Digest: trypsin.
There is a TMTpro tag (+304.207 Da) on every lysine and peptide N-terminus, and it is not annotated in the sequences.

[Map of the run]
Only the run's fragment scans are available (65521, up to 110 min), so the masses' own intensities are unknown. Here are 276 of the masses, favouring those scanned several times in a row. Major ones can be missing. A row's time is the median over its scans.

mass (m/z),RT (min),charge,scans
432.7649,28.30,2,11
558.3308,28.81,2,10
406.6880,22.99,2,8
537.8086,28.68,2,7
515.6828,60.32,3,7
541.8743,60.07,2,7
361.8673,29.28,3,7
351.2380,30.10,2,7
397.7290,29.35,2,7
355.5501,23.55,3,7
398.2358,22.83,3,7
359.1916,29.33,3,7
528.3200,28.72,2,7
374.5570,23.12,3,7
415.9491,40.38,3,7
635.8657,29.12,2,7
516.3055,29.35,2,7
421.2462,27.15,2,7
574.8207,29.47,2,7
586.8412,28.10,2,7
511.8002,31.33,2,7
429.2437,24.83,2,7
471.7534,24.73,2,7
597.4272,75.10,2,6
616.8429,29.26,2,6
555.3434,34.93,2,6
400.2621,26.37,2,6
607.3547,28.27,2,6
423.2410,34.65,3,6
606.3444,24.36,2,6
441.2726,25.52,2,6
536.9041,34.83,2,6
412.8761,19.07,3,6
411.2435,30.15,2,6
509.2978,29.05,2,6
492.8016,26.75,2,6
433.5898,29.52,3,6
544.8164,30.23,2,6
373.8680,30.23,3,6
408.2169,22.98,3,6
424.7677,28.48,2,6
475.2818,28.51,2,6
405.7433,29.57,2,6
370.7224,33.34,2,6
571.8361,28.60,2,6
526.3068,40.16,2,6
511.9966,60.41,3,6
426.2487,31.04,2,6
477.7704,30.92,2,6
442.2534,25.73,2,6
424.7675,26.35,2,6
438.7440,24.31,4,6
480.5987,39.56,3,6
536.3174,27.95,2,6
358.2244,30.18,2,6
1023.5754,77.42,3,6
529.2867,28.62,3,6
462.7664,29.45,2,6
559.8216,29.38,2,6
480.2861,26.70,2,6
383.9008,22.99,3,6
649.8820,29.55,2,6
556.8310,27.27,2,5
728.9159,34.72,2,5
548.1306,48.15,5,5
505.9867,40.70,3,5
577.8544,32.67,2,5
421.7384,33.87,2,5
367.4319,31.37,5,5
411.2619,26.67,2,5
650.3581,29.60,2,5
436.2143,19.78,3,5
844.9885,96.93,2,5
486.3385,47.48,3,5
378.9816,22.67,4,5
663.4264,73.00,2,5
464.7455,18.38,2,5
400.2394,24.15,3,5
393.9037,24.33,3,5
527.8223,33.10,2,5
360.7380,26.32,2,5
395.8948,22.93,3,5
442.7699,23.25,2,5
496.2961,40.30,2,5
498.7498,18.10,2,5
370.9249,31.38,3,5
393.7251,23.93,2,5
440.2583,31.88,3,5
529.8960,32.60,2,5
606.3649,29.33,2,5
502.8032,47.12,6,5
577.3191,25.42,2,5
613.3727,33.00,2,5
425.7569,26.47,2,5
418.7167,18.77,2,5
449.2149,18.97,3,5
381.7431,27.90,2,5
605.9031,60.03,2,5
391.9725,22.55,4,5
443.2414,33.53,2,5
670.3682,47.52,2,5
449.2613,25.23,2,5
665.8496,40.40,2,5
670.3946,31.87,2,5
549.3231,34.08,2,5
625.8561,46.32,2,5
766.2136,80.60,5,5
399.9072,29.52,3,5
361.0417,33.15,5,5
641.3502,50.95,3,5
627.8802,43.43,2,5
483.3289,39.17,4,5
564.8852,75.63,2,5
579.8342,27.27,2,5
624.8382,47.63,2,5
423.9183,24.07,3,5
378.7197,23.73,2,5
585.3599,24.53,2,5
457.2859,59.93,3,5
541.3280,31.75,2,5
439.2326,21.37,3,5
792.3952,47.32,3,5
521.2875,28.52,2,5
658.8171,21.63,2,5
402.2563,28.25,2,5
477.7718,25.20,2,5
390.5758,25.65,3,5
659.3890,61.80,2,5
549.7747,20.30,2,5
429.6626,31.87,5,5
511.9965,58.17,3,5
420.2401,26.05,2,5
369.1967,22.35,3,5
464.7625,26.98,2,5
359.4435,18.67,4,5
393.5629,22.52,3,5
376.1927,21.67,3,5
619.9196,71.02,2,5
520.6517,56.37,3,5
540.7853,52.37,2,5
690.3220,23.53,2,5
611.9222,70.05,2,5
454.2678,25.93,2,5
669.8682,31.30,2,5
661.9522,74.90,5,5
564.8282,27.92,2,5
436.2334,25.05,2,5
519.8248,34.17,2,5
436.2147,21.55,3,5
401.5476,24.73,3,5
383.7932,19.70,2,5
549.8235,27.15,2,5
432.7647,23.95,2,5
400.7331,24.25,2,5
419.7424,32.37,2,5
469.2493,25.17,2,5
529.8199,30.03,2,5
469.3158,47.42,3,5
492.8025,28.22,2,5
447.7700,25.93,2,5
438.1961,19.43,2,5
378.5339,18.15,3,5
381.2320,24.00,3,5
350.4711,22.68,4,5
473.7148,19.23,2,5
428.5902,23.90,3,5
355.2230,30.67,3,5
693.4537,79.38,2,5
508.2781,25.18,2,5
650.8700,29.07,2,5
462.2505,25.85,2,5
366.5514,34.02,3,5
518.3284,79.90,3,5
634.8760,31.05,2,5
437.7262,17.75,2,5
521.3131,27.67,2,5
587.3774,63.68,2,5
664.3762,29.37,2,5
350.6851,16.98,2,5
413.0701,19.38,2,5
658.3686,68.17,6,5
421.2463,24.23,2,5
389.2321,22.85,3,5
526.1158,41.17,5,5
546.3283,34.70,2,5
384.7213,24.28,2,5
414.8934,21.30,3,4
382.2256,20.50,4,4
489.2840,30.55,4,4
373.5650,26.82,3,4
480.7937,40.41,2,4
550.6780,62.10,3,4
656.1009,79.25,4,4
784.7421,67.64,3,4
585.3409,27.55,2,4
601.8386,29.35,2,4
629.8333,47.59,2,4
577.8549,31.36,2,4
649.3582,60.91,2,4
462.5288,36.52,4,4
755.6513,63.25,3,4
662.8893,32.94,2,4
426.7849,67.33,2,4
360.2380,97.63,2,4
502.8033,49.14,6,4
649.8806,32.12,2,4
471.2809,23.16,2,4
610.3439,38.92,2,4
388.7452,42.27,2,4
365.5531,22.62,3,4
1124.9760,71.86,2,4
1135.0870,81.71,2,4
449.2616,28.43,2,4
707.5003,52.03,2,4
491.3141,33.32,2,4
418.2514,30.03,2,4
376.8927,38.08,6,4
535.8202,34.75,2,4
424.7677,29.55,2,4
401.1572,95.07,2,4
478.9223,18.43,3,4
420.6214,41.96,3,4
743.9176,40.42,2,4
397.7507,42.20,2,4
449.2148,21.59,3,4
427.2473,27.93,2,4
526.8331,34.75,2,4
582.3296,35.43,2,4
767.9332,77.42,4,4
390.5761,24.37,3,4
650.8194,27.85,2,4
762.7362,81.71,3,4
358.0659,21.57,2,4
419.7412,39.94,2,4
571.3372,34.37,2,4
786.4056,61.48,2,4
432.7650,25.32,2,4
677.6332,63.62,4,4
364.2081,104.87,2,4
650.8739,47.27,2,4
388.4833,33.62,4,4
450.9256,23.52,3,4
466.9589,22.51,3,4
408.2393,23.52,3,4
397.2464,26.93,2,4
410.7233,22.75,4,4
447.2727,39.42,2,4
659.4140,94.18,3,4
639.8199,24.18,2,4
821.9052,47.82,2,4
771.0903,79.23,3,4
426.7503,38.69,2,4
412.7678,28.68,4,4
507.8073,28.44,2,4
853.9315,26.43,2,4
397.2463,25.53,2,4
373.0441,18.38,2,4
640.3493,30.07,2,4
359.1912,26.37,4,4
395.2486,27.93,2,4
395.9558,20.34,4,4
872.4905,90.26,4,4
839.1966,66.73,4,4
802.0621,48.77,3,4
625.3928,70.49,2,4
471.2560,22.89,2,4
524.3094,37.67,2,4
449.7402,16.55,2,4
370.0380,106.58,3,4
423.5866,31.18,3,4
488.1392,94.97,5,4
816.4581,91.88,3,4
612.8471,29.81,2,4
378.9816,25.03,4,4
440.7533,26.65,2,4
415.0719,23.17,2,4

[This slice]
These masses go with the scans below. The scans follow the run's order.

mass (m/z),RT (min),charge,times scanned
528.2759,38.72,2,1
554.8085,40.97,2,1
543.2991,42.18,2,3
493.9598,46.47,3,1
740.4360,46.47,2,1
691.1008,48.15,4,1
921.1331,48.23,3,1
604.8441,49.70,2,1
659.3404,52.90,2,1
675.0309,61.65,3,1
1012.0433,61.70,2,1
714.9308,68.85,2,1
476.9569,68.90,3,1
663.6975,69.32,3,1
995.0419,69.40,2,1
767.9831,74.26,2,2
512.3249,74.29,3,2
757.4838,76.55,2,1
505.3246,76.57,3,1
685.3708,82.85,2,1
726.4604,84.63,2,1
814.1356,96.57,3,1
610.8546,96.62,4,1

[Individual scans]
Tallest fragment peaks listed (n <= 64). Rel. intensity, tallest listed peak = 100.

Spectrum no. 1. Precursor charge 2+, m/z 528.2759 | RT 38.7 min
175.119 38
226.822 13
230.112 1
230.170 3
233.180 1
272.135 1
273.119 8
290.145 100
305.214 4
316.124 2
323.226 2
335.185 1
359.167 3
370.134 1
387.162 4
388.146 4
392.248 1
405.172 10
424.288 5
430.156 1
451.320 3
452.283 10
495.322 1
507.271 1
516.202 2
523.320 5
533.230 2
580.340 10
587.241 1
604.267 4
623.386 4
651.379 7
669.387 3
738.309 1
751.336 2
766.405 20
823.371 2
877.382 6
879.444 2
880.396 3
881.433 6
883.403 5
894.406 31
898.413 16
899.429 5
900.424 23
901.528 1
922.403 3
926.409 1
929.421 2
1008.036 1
Peptide: FAGAN[Deamidated]DR (secure, 99%)
Explained peaks: 175.119 (y1) | 272.135 (y2-H2O) | 273.119 (y2-NH3) | 290.145 (y2) | 305.214 (tag ion) | 387.162 (y3-H2O) | 388.146 (y3-NH3) | 405.172 (y3) | 424.288 (a1) | 452.283 (b1) | 495.322 (a2) | 516.202 (y5-NH3) | 523.320 (b2) | 533.230 (y5) | 580.340 (b3) | 587.241 (y6-NH3) | 604.267 (y6) | 623.386 (a4) | 651.379 (b4) | 766.405 (b5) | 881.433 (b6)

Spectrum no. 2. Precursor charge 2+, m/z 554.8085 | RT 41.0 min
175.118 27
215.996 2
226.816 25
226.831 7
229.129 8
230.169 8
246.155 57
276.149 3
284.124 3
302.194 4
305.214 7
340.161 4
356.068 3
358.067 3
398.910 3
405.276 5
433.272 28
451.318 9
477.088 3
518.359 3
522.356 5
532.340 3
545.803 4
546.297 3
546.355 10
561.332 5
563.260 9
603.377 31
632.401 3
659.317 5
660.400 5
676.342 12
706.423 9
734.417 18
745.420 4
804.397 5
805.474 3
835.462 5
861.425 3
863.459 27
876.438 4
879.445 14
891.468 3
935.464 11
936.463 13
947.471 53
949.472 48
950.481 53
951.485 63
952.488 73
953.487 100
Peptide: QIGMEAR (probable, 85%)
Explained peaks: 175.118 (y1) | 229.129 (y2-NH3) | 246.155 (y2) | 305.214 (tag ion) | 405.276 (a1) | 433.272 (b1) | 518.359 (a2) | 545.803 (prec-H2O^2) | 546.297 (prec-NH3^2) | 546.355 (b2) | 563.260 (y5) | 603.377 (b3) | 659.317 (y6-NH3) | 676.342 (y6) | 706.423 (a4) | 734.417 (b4) | 835.462 (a5) | 863.459 (b5)

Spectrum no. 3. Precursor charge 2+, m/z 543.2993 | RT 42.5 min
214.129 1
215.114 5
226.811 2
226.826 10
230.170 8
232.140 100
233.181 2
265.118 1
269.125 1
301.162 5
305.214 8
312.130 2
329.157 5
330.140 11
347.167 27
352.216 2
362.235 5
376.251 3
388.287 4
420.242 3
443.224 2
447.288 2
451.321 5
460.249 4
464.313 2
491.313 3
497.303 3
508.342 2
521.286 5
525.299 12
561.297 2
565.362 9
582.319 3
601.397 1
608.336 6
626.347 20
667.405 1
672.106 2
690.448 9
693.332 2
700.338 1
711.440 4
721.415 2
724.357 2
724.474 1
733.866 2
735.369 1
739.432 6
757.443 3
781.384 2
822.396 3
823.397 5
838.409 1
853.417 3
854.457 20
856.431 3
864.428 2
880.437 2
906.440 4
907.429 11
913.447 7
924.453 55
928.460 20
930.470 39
Peptide: GYTLN[Deamidated]GR (secure, 99%)
Explained peaks: 214.129 (y2-H2O) | 215.114 (y2-NH3) | 232.140 (y2) | 265.118 (internal YT) | 305.214 (tag ion) | 329.157 (y3-H2O) | 330.140 (y3-NH3) | 347.167 (y3) | 362.235 (b1) | 443.224 (y4-NH3) | 460.249 (y4) | 497.303 (a2) | 525.299 (b2) | 561.297 (y5) | 608.336 (b3-H2O) | 626.347 (b3) | 711.440 (a4) | 721.415 (b4-H2O) | 724.357 (y6) | 739.432 (b4) | 854.457 (b5)

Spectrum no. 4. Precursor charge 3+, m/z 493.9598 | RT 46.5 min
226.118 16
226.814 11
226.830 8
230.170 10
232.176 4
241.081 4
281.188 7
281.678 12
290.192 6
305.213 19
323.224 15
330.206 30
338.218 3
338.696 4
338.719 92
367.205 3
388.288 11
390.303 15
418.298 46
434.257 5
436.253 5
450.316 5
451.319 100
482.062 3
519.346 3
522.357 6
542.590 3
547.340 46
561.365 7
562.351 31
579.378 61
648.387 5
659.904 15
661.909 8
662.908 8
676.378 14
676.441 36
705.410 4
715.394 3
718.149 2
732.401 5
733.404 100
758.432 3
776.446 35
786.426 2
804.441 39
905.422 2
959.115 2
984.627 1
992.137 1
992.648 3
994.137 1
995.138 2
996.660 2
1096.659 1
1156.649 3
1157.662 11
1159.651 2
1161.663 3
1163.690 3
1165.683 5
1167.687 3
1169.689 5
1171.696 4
Peptide: IEEGAPQK (secure, 99%)
Explained peaks: 226.118 (internal PQ) | 281.678 (y2-NH3^2) | 290.192 (y2^2) | 305.213 (tag ion) | 330.206 (y3-NH3^2) | 338.719 (y3^2) | 390.303 (a1) | 418.298 (b1) | 451.319 (y1) | 519.346 (a2) | 547.340 (b2) | 561.365 (y2-H2O) | 562.351 (y2-NH3) | 579.378 (y2) | 648.387 (a3) | 676.378 (b3) | 705.410 (a4) | 715.394 (b4-H2O) | 733.404 (b4) | 776.446 (a5) | 786.426 (b5-H2O) | 804.441 (b5)

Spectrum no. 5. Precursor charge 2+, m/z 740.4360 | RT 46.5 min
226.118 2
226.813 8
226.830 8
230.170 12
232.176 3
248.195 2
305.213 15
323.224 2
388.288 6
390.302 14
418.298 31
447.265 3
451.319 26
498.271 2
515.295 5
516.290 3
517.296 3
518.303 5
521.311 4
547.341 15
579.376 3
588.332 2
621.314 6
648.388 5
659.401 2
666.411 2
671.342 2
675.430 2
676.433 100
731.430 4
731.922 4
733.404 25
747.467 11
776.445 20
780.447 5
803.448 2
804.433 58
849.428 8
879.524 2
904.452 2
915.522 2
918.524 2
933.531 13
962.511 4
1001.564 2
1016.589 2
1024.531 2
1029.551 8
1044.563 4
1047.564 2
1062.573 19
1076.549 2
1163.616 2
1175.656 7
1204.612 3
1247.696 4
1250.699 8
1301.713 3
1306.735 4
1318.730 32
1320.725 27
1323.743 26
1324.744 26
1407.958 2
The same neutral mass as scan 4, in a different charge state and at about the same time. Shared peaks include scan 4's b1, b2, b4, b5, y1 and y2.
Peptide: IEEGAPQK (secure, 99%)
Explained peaks: 226.118 (internal PQ) | 305.213 (tag ion) | 390.302 (a1) | 418.298 (b1) | 451.319 (y1) | 547.341 (b2) | 579.376 (y2) | 648.388 (a3) | 659.401 (y3-NH3) | 676.433 (y3) | 731.430 (prec-H2O^2) | 731.922 (prec-NH3^2) | 733.404 (b4) | 747.467 (y4) | 776.445 (a5) | 804.433 (b5) | 915.522 (y6-H2O) | 933.531 (y6) | 1029.551 (b7) | 1044.563 (y7-H2O) | 1062.573 (y7)
Apparently also in the isolation window: NSDLDINQHVNNTK [z=3] - 621.314 (b3) | 666.411 (y3) | 780.447 (y4) | 849.428 (b5) | 879.524 (y5) | 962.511 (b6) | 1076.549 (b7) | 1204.612 (b8)

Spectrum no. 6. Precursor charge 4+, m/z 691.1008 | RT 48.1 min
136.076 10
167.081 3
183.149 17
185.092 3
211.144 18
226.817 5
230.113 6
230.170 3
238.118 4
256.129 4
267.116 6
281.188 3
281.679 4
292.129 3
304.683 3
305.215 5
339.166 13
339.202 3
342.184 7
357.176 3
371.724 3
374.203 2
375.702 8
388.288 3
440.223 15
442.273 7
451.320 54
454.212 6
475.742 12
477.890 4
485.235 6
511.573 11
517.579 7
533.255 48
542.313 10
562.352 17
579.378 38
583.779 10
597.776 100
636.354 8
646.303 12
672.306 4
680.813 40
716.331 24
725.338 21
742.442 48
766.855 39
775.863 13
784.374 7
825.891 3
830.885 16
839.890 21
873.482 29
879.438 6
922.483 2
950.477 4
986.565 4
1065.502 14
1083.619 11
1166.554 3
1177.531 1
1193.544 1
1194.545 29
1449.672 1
Peptide: HGHNEADEPSATQPLMYQK (secure, 99%)
Explained peaks: 136.076 (imm. Y) | 167.081 (internal PS-H2O) | 183.149 (internal PL-CO) | 185.092 (internal PS) | 211.144 (internal PL) | 230.113 (internal TQ) | 238.118 (internal PSA-H2O) | 256.129 (internal PSA) | 281.679 (y2-NH3^2) | 292.129 (internal YQ) | 305.215 (tag ion) | 339.202 (internal QPL) | 342.184 (internal PLM) | 357.176 (internal PSAT) | 371.724 (y3^2) | 375.702 (b4^2) | 440.223 (b5^2) | 442.273 (b1) | 451.320 (y1) | 475.742 (b6^2) | 485.235 (internal PSATQ) | 517.579 (b12^3) | 533.255 (b7^2) | 542.313 (y6^2) | 562.352 (y2-NH3) | 579.378 (y2) | 597.776 (b8^2) | 636.354 (b3) | 646.303 (b9^2) | 680.813 (b10-H2O^2) | 716.331 (b11-H2O^2) | 725.338 (b11^2) | 742.442 (y3) | 766.855 (b12-H2O^2) | 775.863 (b12^2) | 830.885 (b13-H2O^2) | 839.890 (b13^2) | 873.482 (y4) | 879.438 (b5) | 922.483 (a6) | 950.477 (b6) | 986.565 (y5) | 1065.502 (b7) | 1083.619 (y6) | 1166.554 (a8) | 1194.545 (b8) | 1449.672 (b11)

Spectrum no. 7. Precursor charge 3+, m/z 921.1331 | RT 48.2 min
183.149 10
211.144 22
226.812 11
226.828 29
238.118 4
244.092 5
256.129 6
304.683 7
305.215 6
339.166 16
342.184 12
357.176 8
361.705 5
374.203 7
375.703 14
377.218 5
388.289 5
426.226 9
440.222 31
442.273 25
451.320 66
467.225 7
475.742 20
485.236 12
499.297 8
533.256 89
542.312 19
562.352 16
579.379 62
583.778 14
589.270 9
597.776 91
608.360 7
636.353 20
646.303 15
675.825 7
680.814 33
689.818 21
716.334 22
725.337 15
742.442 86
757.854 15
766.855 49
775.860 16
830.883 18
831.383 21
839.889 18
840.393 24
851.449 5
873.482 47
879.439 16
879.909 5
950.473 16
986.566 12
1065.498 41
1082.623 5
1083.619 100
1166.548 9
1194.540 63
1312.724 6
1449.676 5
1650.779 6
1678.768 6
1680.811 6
Same neutral mass as scan 6, in a different charge state and at about the same time. The peaks in common include that scan's b13^2, y1, y2, y3, y4, y5, y6 and y6^2.
Peptide: HGHNEADEPSATQPLMYQK (secure, 99%)
Explained peaks: 183.149 (internal PL-CO) | 211.144 (internal PL) | 238.118 (internal PSA-H2O) | 244.092 (internal NE) | 256.129 (internal PSA) | 305.215 (tag ion) | 342.184 (internal PLM) | 357.176 (internal PSAT) | 375.703 (b4^2) | 440.222 (b5^2) | 442.273 (b1) | 451.320 (y1) | 467.225 (b6-NH3^2) | 475.742 (b6^2) | 485.236 (internal PSATQ) | 499.297 (b2) | 533.256 (b7^2) | 542.312 (y6^2) | 562.352 (y2-NH3) | 579.379 (y2) | 597.776 (b8^2) | 608.360 (a3) | 636.353 (b3) | 646.303 (b9^2) | 680.814 (b10-H2O^2) | 689.818 (b10^2) | 716.334 (b11-H2O^2) | 725.337 (b11^2) | 742.442 (y3) | 766.855 (b12-H2O^2) | 775.860 (b12^2) | 830.883 (b13-H2O^2) | 831.383 (b13-NH3^2) | 839.889 (b13^2) | 840.393 (b13^2 isotope) | 851.449 (a5) | 873.482 (y4) | 879.439 (b5) | 879.909 (b14-NH3^2) | 950.473 (b6) | 986.566 (y5) | 1065.498 (b7) | 1083.619 (y6) | 1166.548 (a8) | 1194.540 (b8) | 1312.724 (y8) | 1449.676 (b11) | 1650.779 (a13) | 1678.768 (b13)

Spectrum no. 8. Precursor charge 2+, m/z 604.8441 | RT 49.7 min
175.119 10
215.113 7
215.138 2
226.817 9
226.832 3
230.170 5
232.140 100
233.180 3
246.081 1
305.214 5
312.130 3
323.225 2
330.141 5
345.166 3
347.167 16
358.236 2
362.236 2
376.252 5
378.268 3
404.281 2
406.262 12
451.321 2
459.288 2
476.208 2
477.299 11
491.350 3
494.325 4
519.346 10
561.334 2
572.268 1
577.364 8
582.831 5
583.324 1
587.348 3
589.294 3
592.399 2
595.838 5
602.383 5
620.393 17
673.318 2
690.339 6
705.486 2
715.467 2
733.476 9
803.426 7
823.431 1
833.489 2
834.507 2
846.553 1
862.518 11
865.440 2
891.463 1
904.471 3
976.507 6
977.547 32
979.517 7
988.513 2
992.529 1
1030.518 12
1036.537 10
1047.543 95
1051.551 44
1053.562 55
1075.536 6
Peptide: TITLEDGR (secure, 99%)
Explained peaks: 175.119 (y1) | 215.113 (y2-NH3) | 215.138 (internal IT) | 232.140 (y2) | 305.214 (tag ion) | 330.141 (y3-NH3) | 347.167 (y3) | 378.268 (a1) | 406.262 (b1) | 476.208 (y4) | 491.350 (a2) | 519.346 (b2) | 572.268 (y5-NH3) | 589.294 (y5) | 592.399 (a3) | 595.838 (prec-H2O^2) | 602.383 (b3-H2O) | 620.393 (b3) | 673.318 (y6-NH3) | 690.339 (y6) | 705.486 (a4) | 715.467 (b4-H2O) | 733.476 (b4) | 803.426 (y7) | 862.518 (b5) | 977.547 (b6)

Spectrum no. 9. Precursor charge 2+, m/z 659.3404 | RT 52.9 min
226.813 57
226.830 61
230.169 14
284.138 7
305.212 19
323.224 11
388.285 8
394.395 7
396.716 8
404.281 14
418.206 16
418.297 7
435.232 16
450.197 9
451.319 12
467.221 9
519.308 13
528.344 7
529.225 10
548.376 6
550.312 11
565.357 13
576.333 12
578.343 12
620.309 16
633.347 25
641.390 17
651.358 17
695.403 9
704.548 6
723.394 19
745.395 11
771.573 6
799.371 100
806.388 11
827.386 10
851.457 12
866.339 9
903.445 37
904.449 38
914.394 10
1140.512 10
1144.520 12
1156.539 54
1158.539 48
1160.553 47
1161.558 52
Peptide: VDGFQYER (secure, 98%)
Explained peaks: 305.212 (tag ion) | 404.281 (b1) | 450.197 (y3-NH3) | 467.221 (y3) | 519.308 (b2) | 576.333 (b3) | 695.403 (a4) | 723.394 (b4) | 799.371 (y6) | 851.457 (b5) | 914.394 (y7)

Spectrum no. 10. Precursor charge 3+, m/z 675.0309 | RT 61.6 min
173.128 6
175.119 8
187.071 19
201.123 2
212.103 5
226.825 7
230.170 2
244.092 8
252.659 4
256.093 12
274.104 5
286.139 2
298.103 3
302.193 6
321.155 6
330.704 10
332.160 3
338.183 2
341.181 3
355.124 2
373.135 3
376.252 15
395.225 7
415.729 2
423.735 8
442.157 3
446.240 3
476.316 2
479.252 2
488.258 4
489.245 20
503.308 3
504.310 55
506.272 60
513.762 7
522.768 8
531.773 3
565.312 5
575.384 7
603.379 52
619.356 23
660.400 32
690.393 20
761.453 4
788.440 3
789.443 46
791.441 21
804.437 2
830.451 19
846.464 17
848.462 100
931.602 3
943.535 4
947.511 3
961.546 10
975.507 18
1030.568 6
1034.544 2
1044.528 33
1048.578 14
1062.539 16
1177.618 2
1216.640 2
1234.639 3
Peptide: AQVGEGESIGTAIPAYR (secure, 99%)
Explained peaks: 173.128 (internal SI-CO) | 175.119 (y1) | 187.071 (internal GE) | 201.123 (internal SI) | 244.092 (internal GEG) | 256.093 (internal GES-H2O) | 274.104 (internal GES) | 286.139 (internal VGE) | 321.155 (y2-NH3) | 332.160 (internal PAY) | 338.183 (y2) | 373.135 (internal GEGE) | 376.252 (b1) | 415.729 (y8-H2O^2) | 476.316 (a2) | 488.258 (y4-H2O) | 489.245 (y4-NH3) | 504.310 (b2) | 506.272 (y4) | 575.384 (a3) | 603.379 (b3) | 619.356 (y5) | 660.400 (b4) | 690.393 (y6) | 761.453 (a5) | 789.443 (b5) | 791.441 (y7) | 830.451 (y8-H2O) | 846.464 (b6) | 848.462 (y8) | 943.535 (y9-H2O) | 947.511 (a7) | 961.546 (y9) | 975.507 (b7) | 1030.568 (y10-H2O) | 1034.544 (a8) | 1044.528 (b8-H2O) | 1048.578 (y10) | 1062.539 (b8) | 1177.618 (y11) | 1216.640 (y12-H2O) | 1234.639 (y12)

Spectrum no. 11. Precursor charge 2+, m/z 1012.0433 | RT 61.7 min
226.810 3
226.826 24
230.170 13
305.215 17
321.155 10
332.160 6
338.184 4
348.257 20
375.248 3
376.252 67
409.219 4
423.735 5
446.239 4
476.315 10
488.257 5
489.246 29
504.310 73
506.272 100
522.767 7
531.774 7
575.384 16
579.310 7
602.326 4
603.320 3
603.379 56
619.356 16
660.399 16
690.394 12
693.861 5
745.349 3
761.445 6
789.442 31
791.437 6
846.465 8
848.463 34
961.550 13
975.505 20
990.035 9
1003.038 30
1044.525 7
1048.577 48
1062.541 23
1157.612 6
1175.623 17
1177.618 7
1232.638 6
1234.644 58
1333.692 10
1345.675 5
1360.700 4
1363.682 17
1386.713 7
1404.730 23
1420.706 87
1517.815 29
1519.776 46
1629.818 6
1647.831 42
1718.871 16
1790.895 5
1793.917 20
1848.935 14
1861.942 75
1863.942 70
Same neutral mass as scan 10, at another charge and at about the same time. Recurring here: that scan's y5, y6, y7, y8, y9, y10, y11 and y12.
Peptide: AQVGEGESIGTAIPAYR (secure, 99%)
Explained peaks: 305.215 (tag ion) | 321.155 (y2-NH3) | 332.160 (internal PAY) | 338.184 (y2) | 348.257 (a1) | 376.252 (b1) | 409.219 (y3) | 476.315 (a2) | 489.246 (y4-NH3) | 504.310 (b2) | 506.272 (y4) | 575.384 (a3) | 602.326 (y5-NH3) | 603.379 (b3) | 619.356 (y5) | 660.399 (b4) | 690.394 (y6) | 761.445 (a5) | 789.442 (b5) | 791.437 (y7) | 846.465 (b6) | 848.463 (y8) | 961.550 (y9) | 975.505 (b7) | 1003.038 (prec-H2O^2) | 1044.525 (b8-H2O) | 1048.577 (y10) | 1062.541 (b8) | 1157.612 (b9-H2O) | 1175.623 (b9) | 1177.618 (y11) | 1232.638 (b10) | 1234.644 (y12) | 1333.692 (b11) | 1345.675 (y13-H2O) | 1363.682 (y13) | 1386.713 (b12-H2O) | 1404.730 (b12) | 1420.706 (y14) | 1517.815 (b13) | 1519.776 (y15) | 1629.818 (y16-H2O) | 1647.831 (y16)

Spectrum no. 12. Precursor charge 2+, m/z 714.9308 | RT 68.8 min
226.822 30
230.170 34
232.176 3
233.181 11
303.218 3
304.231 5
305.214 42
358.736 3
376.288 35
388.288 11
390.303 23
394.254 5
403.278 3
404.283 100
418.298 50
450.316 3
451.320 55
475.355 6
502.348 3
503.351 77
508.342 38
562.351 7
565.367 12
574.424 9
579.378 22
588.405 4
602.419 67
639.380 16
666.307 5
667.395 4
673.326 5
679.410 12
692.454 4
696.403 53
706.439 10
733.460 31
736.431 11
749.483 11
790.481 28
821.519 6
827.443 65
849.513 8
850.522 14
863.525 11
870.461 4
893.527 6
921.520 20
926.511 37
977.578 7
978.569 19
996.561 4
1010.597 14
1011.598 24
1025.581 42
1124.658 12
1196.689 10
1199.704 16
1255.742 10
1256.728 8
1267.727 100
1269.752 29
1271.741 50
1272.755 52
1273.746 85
Peptide: VVVMGMGK (secure, 99%)
Explained peaks: 305.214 (tag ion) | 376.288 (a1) | 404.283 (b1) | 451.320 (y1) | 475.355 (a2) | 503.351 (b2) | 508.342 (y2) | 574.424 (a3) | 602.419 (b3) | 639.380 (y3) | 696.403 (y4) | 733.460 (b4) | 790.481 (b5) | 827.443 (y5) | 893.527 (a6) | 921.520 (b6) | 926.511 (y6) | 1025.581 (y7)
Apparently also in the isolation window: IFNGIQK [z=2] - 565.367 (b2) | 579.378 (y2) | 679.410 (b3) | 736.431 (b4) | 749.483 (y4) | 849.513 (b5) | 863.525 (y5) | 977.578 (b6) | 1010.597 (y6)

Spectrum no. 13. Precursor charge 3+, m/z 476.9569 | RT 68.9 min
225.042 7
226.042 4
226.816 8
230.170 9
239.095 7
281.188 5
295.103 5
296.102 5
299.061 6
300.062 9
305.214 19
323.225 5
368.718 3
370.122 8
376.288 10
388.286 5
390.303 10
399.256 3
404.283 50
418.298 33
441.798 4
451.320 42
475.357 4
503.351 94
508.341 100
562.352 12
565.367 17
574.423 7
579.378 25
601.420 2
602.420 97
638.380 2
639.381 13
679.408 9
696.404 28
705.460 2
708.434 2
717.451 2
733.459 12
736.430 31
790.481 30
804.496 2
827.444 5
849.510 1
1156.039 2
Same neutral mass as scan 12, at another charge and at about the same time. Shared peaks include scan 12's b3, b4, b5, y1, y2, y3, y4 and y5.
Peptide: VVVMGMGK (secure, 99%)
Explained peaks: 305.214 (tag ion) | 376.288 (a1) | 404.283 (b1) | 451.320 (y1) | 475.357 (a2) | 503.351 (b2) | 508.341 (y2) | 574.423 (a3) | 602.420 (b3) | 639.381 (y3) | 696.404 (y4) | 705.460 (a4) | 733.459 (b4) | 790.481 (b5) | 827.444 (y5)

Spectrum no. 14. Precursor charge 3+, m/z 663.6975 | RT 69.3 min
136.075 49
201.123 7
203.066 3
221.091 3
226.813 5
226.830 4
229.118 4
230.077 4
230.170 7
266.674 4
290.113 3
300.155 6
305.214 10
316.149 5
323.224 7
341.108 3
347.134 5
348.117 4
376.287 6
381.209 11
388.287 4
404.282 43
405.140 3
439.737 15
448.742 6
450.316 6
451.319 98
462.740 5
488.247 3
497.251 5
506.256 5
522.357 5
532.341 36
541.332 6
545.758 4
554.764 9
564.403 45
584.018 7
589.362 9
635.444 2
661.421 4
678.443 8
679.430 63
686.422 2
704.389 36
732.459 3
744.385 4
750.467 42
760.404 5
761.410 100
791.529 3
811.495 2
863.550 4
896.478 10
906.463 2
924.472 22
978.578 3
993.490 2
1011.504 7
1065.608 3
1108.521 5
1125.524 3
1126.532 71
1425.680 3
Peptide: VQGDGYSDLADLK (secure, 99%)
Explained peaks: 136.075 (imm. Y) | 201.123 (internal DL-CO) | 203.066 (internal SD) | 221.091 (internal GY) | 229.118 (internal DL) | 230.077 (internal GDG) | 300.155 (internal DLA) | 305.214 (tag ion) | 316.149 (internal SDL) | 376.287 (a1) | 404.282 (b1) | 451.319 (y1) | 532.341 (b2) | 564.403 (y2) | 589.362 (b3) | 661.421 (y3-H2O) | 679.430 (y3) | 704.389 (b4) | 732.459 (y4-H2O) | 744.385 (b5-NH3) | 750.467 (y4) | 761.410 (b5) | 863.550 (y5) | 896.478 (a6) | 906.463 (b6-H2O) | 924.472 (b6) | 978.578 (y6) | 993.490 (b7-H2O) | 1011.504 (b7) | 1065.608 (y7) | 1108.521 (b8-H2O) | 1126.532 (b8) | 1425.680 (b11)

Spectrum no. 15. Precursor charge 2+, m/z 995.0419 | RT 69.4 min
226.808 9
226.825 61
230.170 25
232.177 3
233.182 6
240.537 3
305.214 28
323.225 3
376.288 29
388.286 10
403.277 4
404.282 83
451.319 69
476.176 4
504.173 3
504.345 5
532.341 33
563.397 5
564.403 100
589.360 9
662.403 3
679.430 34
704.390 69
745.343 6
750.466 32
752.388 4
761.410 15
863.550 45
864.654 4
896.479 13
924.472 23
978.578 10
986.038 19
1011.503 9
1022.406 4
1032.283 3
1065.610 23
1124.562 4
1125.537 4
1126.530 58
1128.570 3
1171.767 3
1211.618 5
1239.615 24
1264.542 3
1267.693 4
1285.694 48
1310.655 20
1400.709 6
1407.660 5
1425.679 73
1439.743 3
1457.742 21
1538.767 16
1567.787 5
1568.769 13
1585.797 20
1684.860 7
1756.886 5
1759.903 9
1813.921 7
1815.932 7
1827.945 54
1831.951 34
The same neutral mass as scan 14, at another charge and at about the same time. Shared peaks include scan 14's b11, y1, y2, y3, y4, y5, y6 and y7.
Peptide: VQGDGYSDLADLK (secure, 99%)
Explained peaks: 305.214 (tag ion) | 376.288 (a1) | 404.282 (b1) | 451.319 (y1) | 504.345 (a2) | 532.341 (b2) | 564.403 (y2) | 589.360 (b3) | 662.403 (y3-NH3) | 679.430 (y3) | 704.390 (b4) | 750.466 (y4) | 761.410 (b5) | 863.550 (y5) | 896.479 (a6) | 924.472 (b6) | 978.578 (y6) | 986.038 (prec-H2O^2) | 1011.503 (b7) | 1065.610 (y7) | 1126.530 (b8) | 1211.618 (a9) | 1239.615 (b9) | 1267.693 (y9-H2O) | 1285.694 (y9) | 1310.655 (b10) | 1400.709 (y10) | 1407.660 (b11-H2O) | 1425.679 (b11) | 1439.743 (y11-H2O) | 1457.742 (y11) | 1538.767 (b12) | 1567.787 (y12-H2O) | 1568.769 (y12-NH3) | 1585.797 (y12)

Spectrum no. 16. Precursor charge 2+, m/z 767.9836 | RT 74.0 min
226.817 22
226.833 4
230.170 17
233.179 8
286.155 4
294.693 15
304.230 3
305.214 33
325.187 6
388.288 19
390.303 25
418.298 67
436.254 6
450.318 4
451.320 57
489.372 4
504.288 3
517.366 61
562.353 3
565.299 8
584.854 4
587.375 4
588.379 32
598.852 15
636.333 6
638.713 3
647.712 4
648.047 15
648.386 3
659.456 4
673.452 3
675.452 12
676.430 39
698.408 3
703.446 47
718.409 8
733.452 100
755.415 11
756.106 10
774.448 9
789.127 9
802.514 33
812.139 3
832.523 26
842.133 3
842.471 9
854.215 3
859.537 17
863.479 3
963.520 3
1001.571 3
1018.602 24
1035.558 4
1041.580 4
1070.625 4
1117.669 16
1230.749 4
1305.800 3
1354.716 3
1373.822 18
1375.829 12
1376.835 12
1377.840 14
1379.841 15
Peptide: IVWVGPQK (secure, 99%)
Explained peaks: 286.155 (internal VW) | 305.214 (tag ion) | 390.303 (a1) | 418.298 (b1) | 451.320 (y1) | 489.372 (a2) | 517.366 (b2) | 562.353 (y2-NH3) | 675.452 (a3) | 676.430 (y3) | 703.446 (b3) | 733.452 (y4) | 802.514 (b4) | 832.523 (y5) | 859.537 (b5) | 1001.571 (y6-NH3) | 1018.602 (y6) | 1117.669 (y7)

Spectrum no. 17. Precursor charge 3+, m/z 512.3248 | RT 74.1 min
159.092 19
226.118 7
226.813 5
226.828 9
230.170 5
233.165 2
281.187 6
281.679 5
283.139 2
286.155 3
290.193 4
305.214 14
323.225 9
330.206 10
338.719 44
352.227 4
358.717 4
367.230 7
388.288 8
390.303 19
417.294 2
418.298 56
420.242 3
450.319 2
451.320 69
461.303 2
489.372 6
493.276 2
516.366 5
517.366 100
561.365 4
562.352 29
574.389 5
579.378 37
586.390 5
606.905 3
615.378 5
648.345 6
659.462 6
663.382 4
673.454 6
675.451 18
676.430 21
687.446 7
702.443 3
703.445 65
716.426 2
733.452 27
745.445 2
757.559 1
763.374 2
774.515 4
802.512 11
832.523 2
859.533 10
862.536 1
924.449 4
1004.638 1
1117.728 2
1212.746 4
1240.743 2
The same neutral mass as scan 16, in a different charge state and at about the same time. Shared peaks include that scan's b2, b3, b4, b5, y1, y3, y4 and y5.
Peptide: IVWVGPQK (secure, 99%)
Explained peaks: 159.092 (imm. W) | 226.118 (internal PQ) | 281.679 (y2-NH3^2) | 283.139 (internal GPQ) | 286.155 (internal VW) | 290.193 (y2^2) | 305.214 (tag ion) | 330.206 (y3-NH3^2) | 338.719 (y3^2) | 358.717 (y4-NH3^2) | 367.230 (y4^2) | 390.303 (a1) | 418.298 (b1) | 451.320 (y1) | 489.372 (a2) | 517.366 (b2) | 561.365 (y2-H2O) | 562.352 (y2-NH3) | 579.378 (y2) | 675.451 (a3) | 676.430 (y3) | 703.445 (b3) | 716.426 (y4-NH3) | 733.452 (y4) | 774.515 (a4) | 802.512 (b4) | 832.523 (y5) | 859.533 (b5)

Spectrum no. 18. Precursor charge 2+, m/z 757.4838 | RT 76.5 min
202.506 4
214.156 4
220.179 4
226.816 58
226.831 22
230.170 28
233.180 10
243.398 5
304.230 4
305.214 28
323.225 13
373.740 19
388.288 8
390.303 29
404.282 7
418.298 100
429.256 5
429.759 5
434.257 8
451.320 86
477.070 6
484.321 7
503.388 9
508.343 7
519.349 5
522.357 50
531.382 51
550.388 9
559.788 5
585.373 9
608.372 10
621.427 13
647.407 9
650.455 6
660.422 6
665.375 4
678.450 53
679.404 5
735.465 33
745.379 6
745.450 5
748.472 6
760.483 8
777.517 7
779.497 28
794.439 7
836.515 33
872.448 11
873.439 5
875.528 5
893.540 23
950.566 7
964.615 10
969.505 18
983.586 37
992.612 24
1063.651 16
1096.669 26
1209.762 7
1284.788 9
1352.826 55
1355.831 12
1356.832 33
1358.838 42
Peptide: LIFTGGVAK (secure, 99%)
Explained peaks: 305.214 (tag ion) | 390.303 (a1) | 418.298 (b1) | 451.320 (y1) | 503.388 (a2) | 522.357 (y2) | 531.382 (b2) | 621.427 (y3) | 650.455 (a3) | 678.450 (b3) | 735.465 (y5) | 748.472 (prec-H2O^2) | 779.497 (b4) | 836.515 (b5) | 875.528 (b6-H2O) | 893.540 (b6) | 964.615 (a7) | 983.586 (y7) | 992.612 (b7) | 1063.651 (b8) | 1096.669 (y8)

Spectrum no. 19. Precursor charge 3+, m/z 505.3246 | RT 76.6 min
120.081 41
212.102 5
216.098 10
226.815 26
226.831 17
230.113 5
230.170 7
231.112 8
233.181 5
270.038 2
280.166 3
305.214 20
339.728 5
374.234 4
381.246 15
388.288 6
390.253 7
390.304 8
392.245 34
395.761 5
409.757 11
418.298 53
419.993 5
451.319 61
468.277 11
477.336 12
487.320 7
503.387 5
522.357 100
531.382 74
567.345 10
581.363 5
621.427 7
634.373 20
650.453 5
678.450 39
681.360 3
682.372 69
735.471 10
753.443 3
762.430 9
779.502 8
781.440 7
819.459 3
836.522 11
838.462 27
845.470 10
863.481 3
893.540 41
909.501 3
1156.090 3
The same neutral mass as scan 18, in a different charge state and at about the same time. The peaks in common include scan 18's b3, b4, b5, b6, y1, y2, y3 and y5.
Peptide: LIFTGGVAK (secure, 99%)
Explained peaks: 120.081 (imm. F) | 216.098 (internal TGG) | 305.214 (tag ion) | 339.728 (y4^2) | 390.304 (a1) | 409.757 (y6-H2O^2) | 418.298 (b1) | 451.319 (y1) | 503.387 (a2) | 522.357 (y2) | 531.382 (b2) | 621.427 (y3) | 650.453 (a3) | 678.450 (b3) | 735.471 (y5) | 779.502 (b4) | 836.522 (b5) | 893.540 (b6)

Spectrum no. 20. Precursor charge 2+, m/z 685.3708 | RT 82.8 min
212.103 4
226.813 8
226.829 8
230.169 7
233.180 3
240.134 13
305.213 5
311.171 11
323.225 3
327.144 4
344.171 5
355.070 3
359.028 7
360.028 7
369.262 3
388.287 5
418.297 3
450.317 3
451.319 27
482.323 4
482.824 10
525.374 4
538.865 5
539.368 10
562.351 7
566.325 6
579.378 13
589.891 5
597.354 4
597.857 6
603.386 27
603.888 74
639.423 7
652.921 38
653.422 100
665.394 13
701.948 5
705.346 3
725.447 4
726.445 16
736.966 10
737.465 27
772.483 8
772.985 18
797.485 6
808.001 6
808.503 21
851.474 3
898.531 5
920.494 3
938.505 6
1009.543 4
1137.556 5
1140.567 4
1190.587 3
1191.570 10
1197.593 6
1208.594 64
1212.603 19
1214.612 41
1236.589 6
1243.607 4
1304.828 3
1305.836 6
Peptide: GFGVWSAWR (probable, 90%)
Explained peaks: 305.213 (tag ion) | 344.171 (y2-NH3) | 566.325 (b3) | 665.394 (b4) | 705.346 (y5) | 851.474 (b5) | 920.494 (b6-H2O) | 938.505 (b6) | 1009.543 (b7)
Apparently also in the isolation window: KLNIEVPAAAVQTAFQK [z=4] - 451.319 (y1) | 579.378 (y2) | 726.445 (y3) | 797.485 (y4) | 898.531 (y5) | 1305.836 (b6)

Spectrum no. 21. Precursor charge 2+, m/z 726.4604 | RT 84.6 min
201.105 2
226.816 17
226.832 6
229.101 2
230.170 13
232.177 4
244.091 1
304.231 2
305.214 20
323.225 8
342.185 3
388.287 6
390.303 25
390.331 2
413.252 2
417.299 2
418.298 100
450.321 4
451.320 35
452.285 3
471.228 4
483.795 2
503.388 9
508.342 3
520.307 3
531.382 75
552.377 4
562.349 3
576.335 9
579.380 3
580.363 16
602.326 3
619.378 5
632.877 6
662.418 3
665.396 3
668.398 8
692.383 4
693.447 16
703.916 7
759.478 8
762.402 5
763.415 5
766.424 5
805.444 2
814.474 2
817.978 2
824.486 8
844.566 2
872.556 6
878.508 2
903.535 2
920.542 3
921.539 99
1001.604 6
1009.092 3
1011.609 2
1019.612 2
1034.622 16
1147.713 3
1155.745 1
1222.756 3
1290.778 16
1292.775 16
Peptide: LIPMLEK (secure, 99%)
Explained peaks: 201.105 (internal PM-CO) | 229.101 (internal PM) | 305.214 (tag ion) | 342.185 (internal IPM) | 390.303 (a1) | 418.298 (b1) | 451.320 (y1) | 471.228 (internal PMLE) | 503.388 (a2) | 531.382 (b2) | 562.349 (y2-H2O) | 580.363 (y2) | 693.447 (y3) | 759.478 (b4) | 824.486 (y4) | 844.566 (a5) | 872.556 (b5) | 903.535 (y5-H2O) | 921.539 (y5) | 1001.604 (b6) | 1034.622 (y6)

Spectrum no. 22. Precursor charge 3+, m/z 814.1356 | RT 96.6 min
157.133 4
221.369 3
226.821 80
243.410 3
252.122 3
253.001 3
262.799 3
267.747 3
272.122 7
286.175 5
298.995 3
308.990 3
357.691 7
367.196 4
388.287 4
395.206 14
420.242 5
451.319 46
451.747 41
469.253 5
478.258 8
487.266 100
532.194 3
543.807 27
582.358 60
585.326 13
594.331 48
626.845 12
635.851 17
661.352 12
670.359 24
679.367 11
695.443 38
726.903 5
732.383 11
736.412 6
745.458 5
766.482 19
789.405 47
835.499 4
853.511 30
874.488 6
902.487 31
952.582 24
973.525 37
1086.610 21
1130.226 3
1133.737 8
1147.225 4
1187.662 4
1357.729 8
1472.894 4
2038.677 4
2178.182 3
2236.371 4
Peptide: DGPSAGIALTTSIVSAIMK (secure, 99%)
Explained peaks: 286.175 (internal ALT) | 420.242 (b1) | 451.319 (y1) | 582.358 (y2) | 661.352 (b4) | 695.443 (y3) | 732.383 (b5) | 766.482 (y4) | 789.405 (b6) | 835.499 (y5-H2O) | 853.511 (y5) | 874.488 (a7) | 902.487 (b7) | 952.582 (y6) | 973.525 (b8) | 1086.610 (b9) | 1187.662 (b10) | 1357.729 (b12-H2O)

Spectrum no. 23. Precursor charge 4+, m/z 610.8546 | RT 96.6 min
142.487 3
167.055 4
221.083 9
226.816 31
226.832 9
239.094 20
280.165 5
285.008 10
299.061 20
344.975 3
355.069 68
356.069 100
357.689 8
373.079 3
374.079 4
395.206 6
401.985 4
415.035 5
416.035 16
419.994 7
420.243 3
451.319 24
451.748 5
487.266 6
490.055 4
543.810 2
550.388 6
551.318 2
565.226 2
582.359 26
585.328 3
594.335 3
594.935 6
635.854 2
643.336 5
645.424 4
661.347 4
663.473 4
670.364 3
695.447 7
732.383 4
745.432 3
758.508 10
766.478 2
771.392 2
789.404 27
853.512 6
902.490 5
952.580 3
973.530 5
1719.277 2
Same neutral mass as scan 22, in a different charge state and at about the same time. Shared peaks include that scan's b7, b8, y1, y2, y3, y4, y5 and y6.
Peptide: DGPSAGIALTTSIVSAIMK (secure, 99%)
Explained peaks: 420.243 (b1) | 451.319 (y1) | 582.359 (y2) | 643.336 (b4-H2O) | 661.347 (b4) | 695.447 (y3) | 732.383 (b5) | 766.478 (y4) | 771.392 (b6-H2O) | 789.404 (b6) | 853.512 (y5) | 902.490 (b7) | 952.580 (y6) | 973.530 (b8)

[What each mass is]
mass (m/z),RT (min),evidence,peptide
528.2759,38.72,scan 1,FAGAN[Deamidated]DR
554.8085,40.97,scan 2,QIGMEAR
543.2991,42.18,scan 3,GYTLN[Deamidated]GR
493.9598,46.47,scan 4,IEEGAPQK
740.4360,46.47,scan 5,IEEGAPQK
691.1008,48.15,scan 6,HGHNEADEPSATQPLMYQK
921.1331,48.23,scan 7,HGHNEADEPSATQPLMYQK
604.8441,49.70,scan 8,TITLEDGR
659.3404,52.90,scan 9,VDGFQYER
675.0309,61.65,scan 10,AQVGEGESIGTAIPAYR
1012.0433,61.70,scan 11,AQVGEGESIGTAIPAYR
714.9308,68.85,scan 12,VVVMGMGK
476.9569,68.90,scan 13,VVVMGMGK
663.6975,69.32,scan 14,VQGDGYSDLADLK
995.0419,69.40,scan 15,VQGDGYSDLADLK
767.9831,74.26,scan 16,IVWVGPQK
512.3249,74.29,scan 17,IVWVGPQK
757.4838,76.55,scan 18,LIFTGGVAK
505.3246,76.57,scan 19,LIFTGGVAK
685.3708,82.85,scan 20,GFGVWSAWR
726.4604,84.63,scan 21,LIPMLEK
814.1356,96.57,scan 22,DGPSAGIALTTSIVSAIMK
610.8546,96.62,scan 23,DGPSAGIALTTSIVSAIMK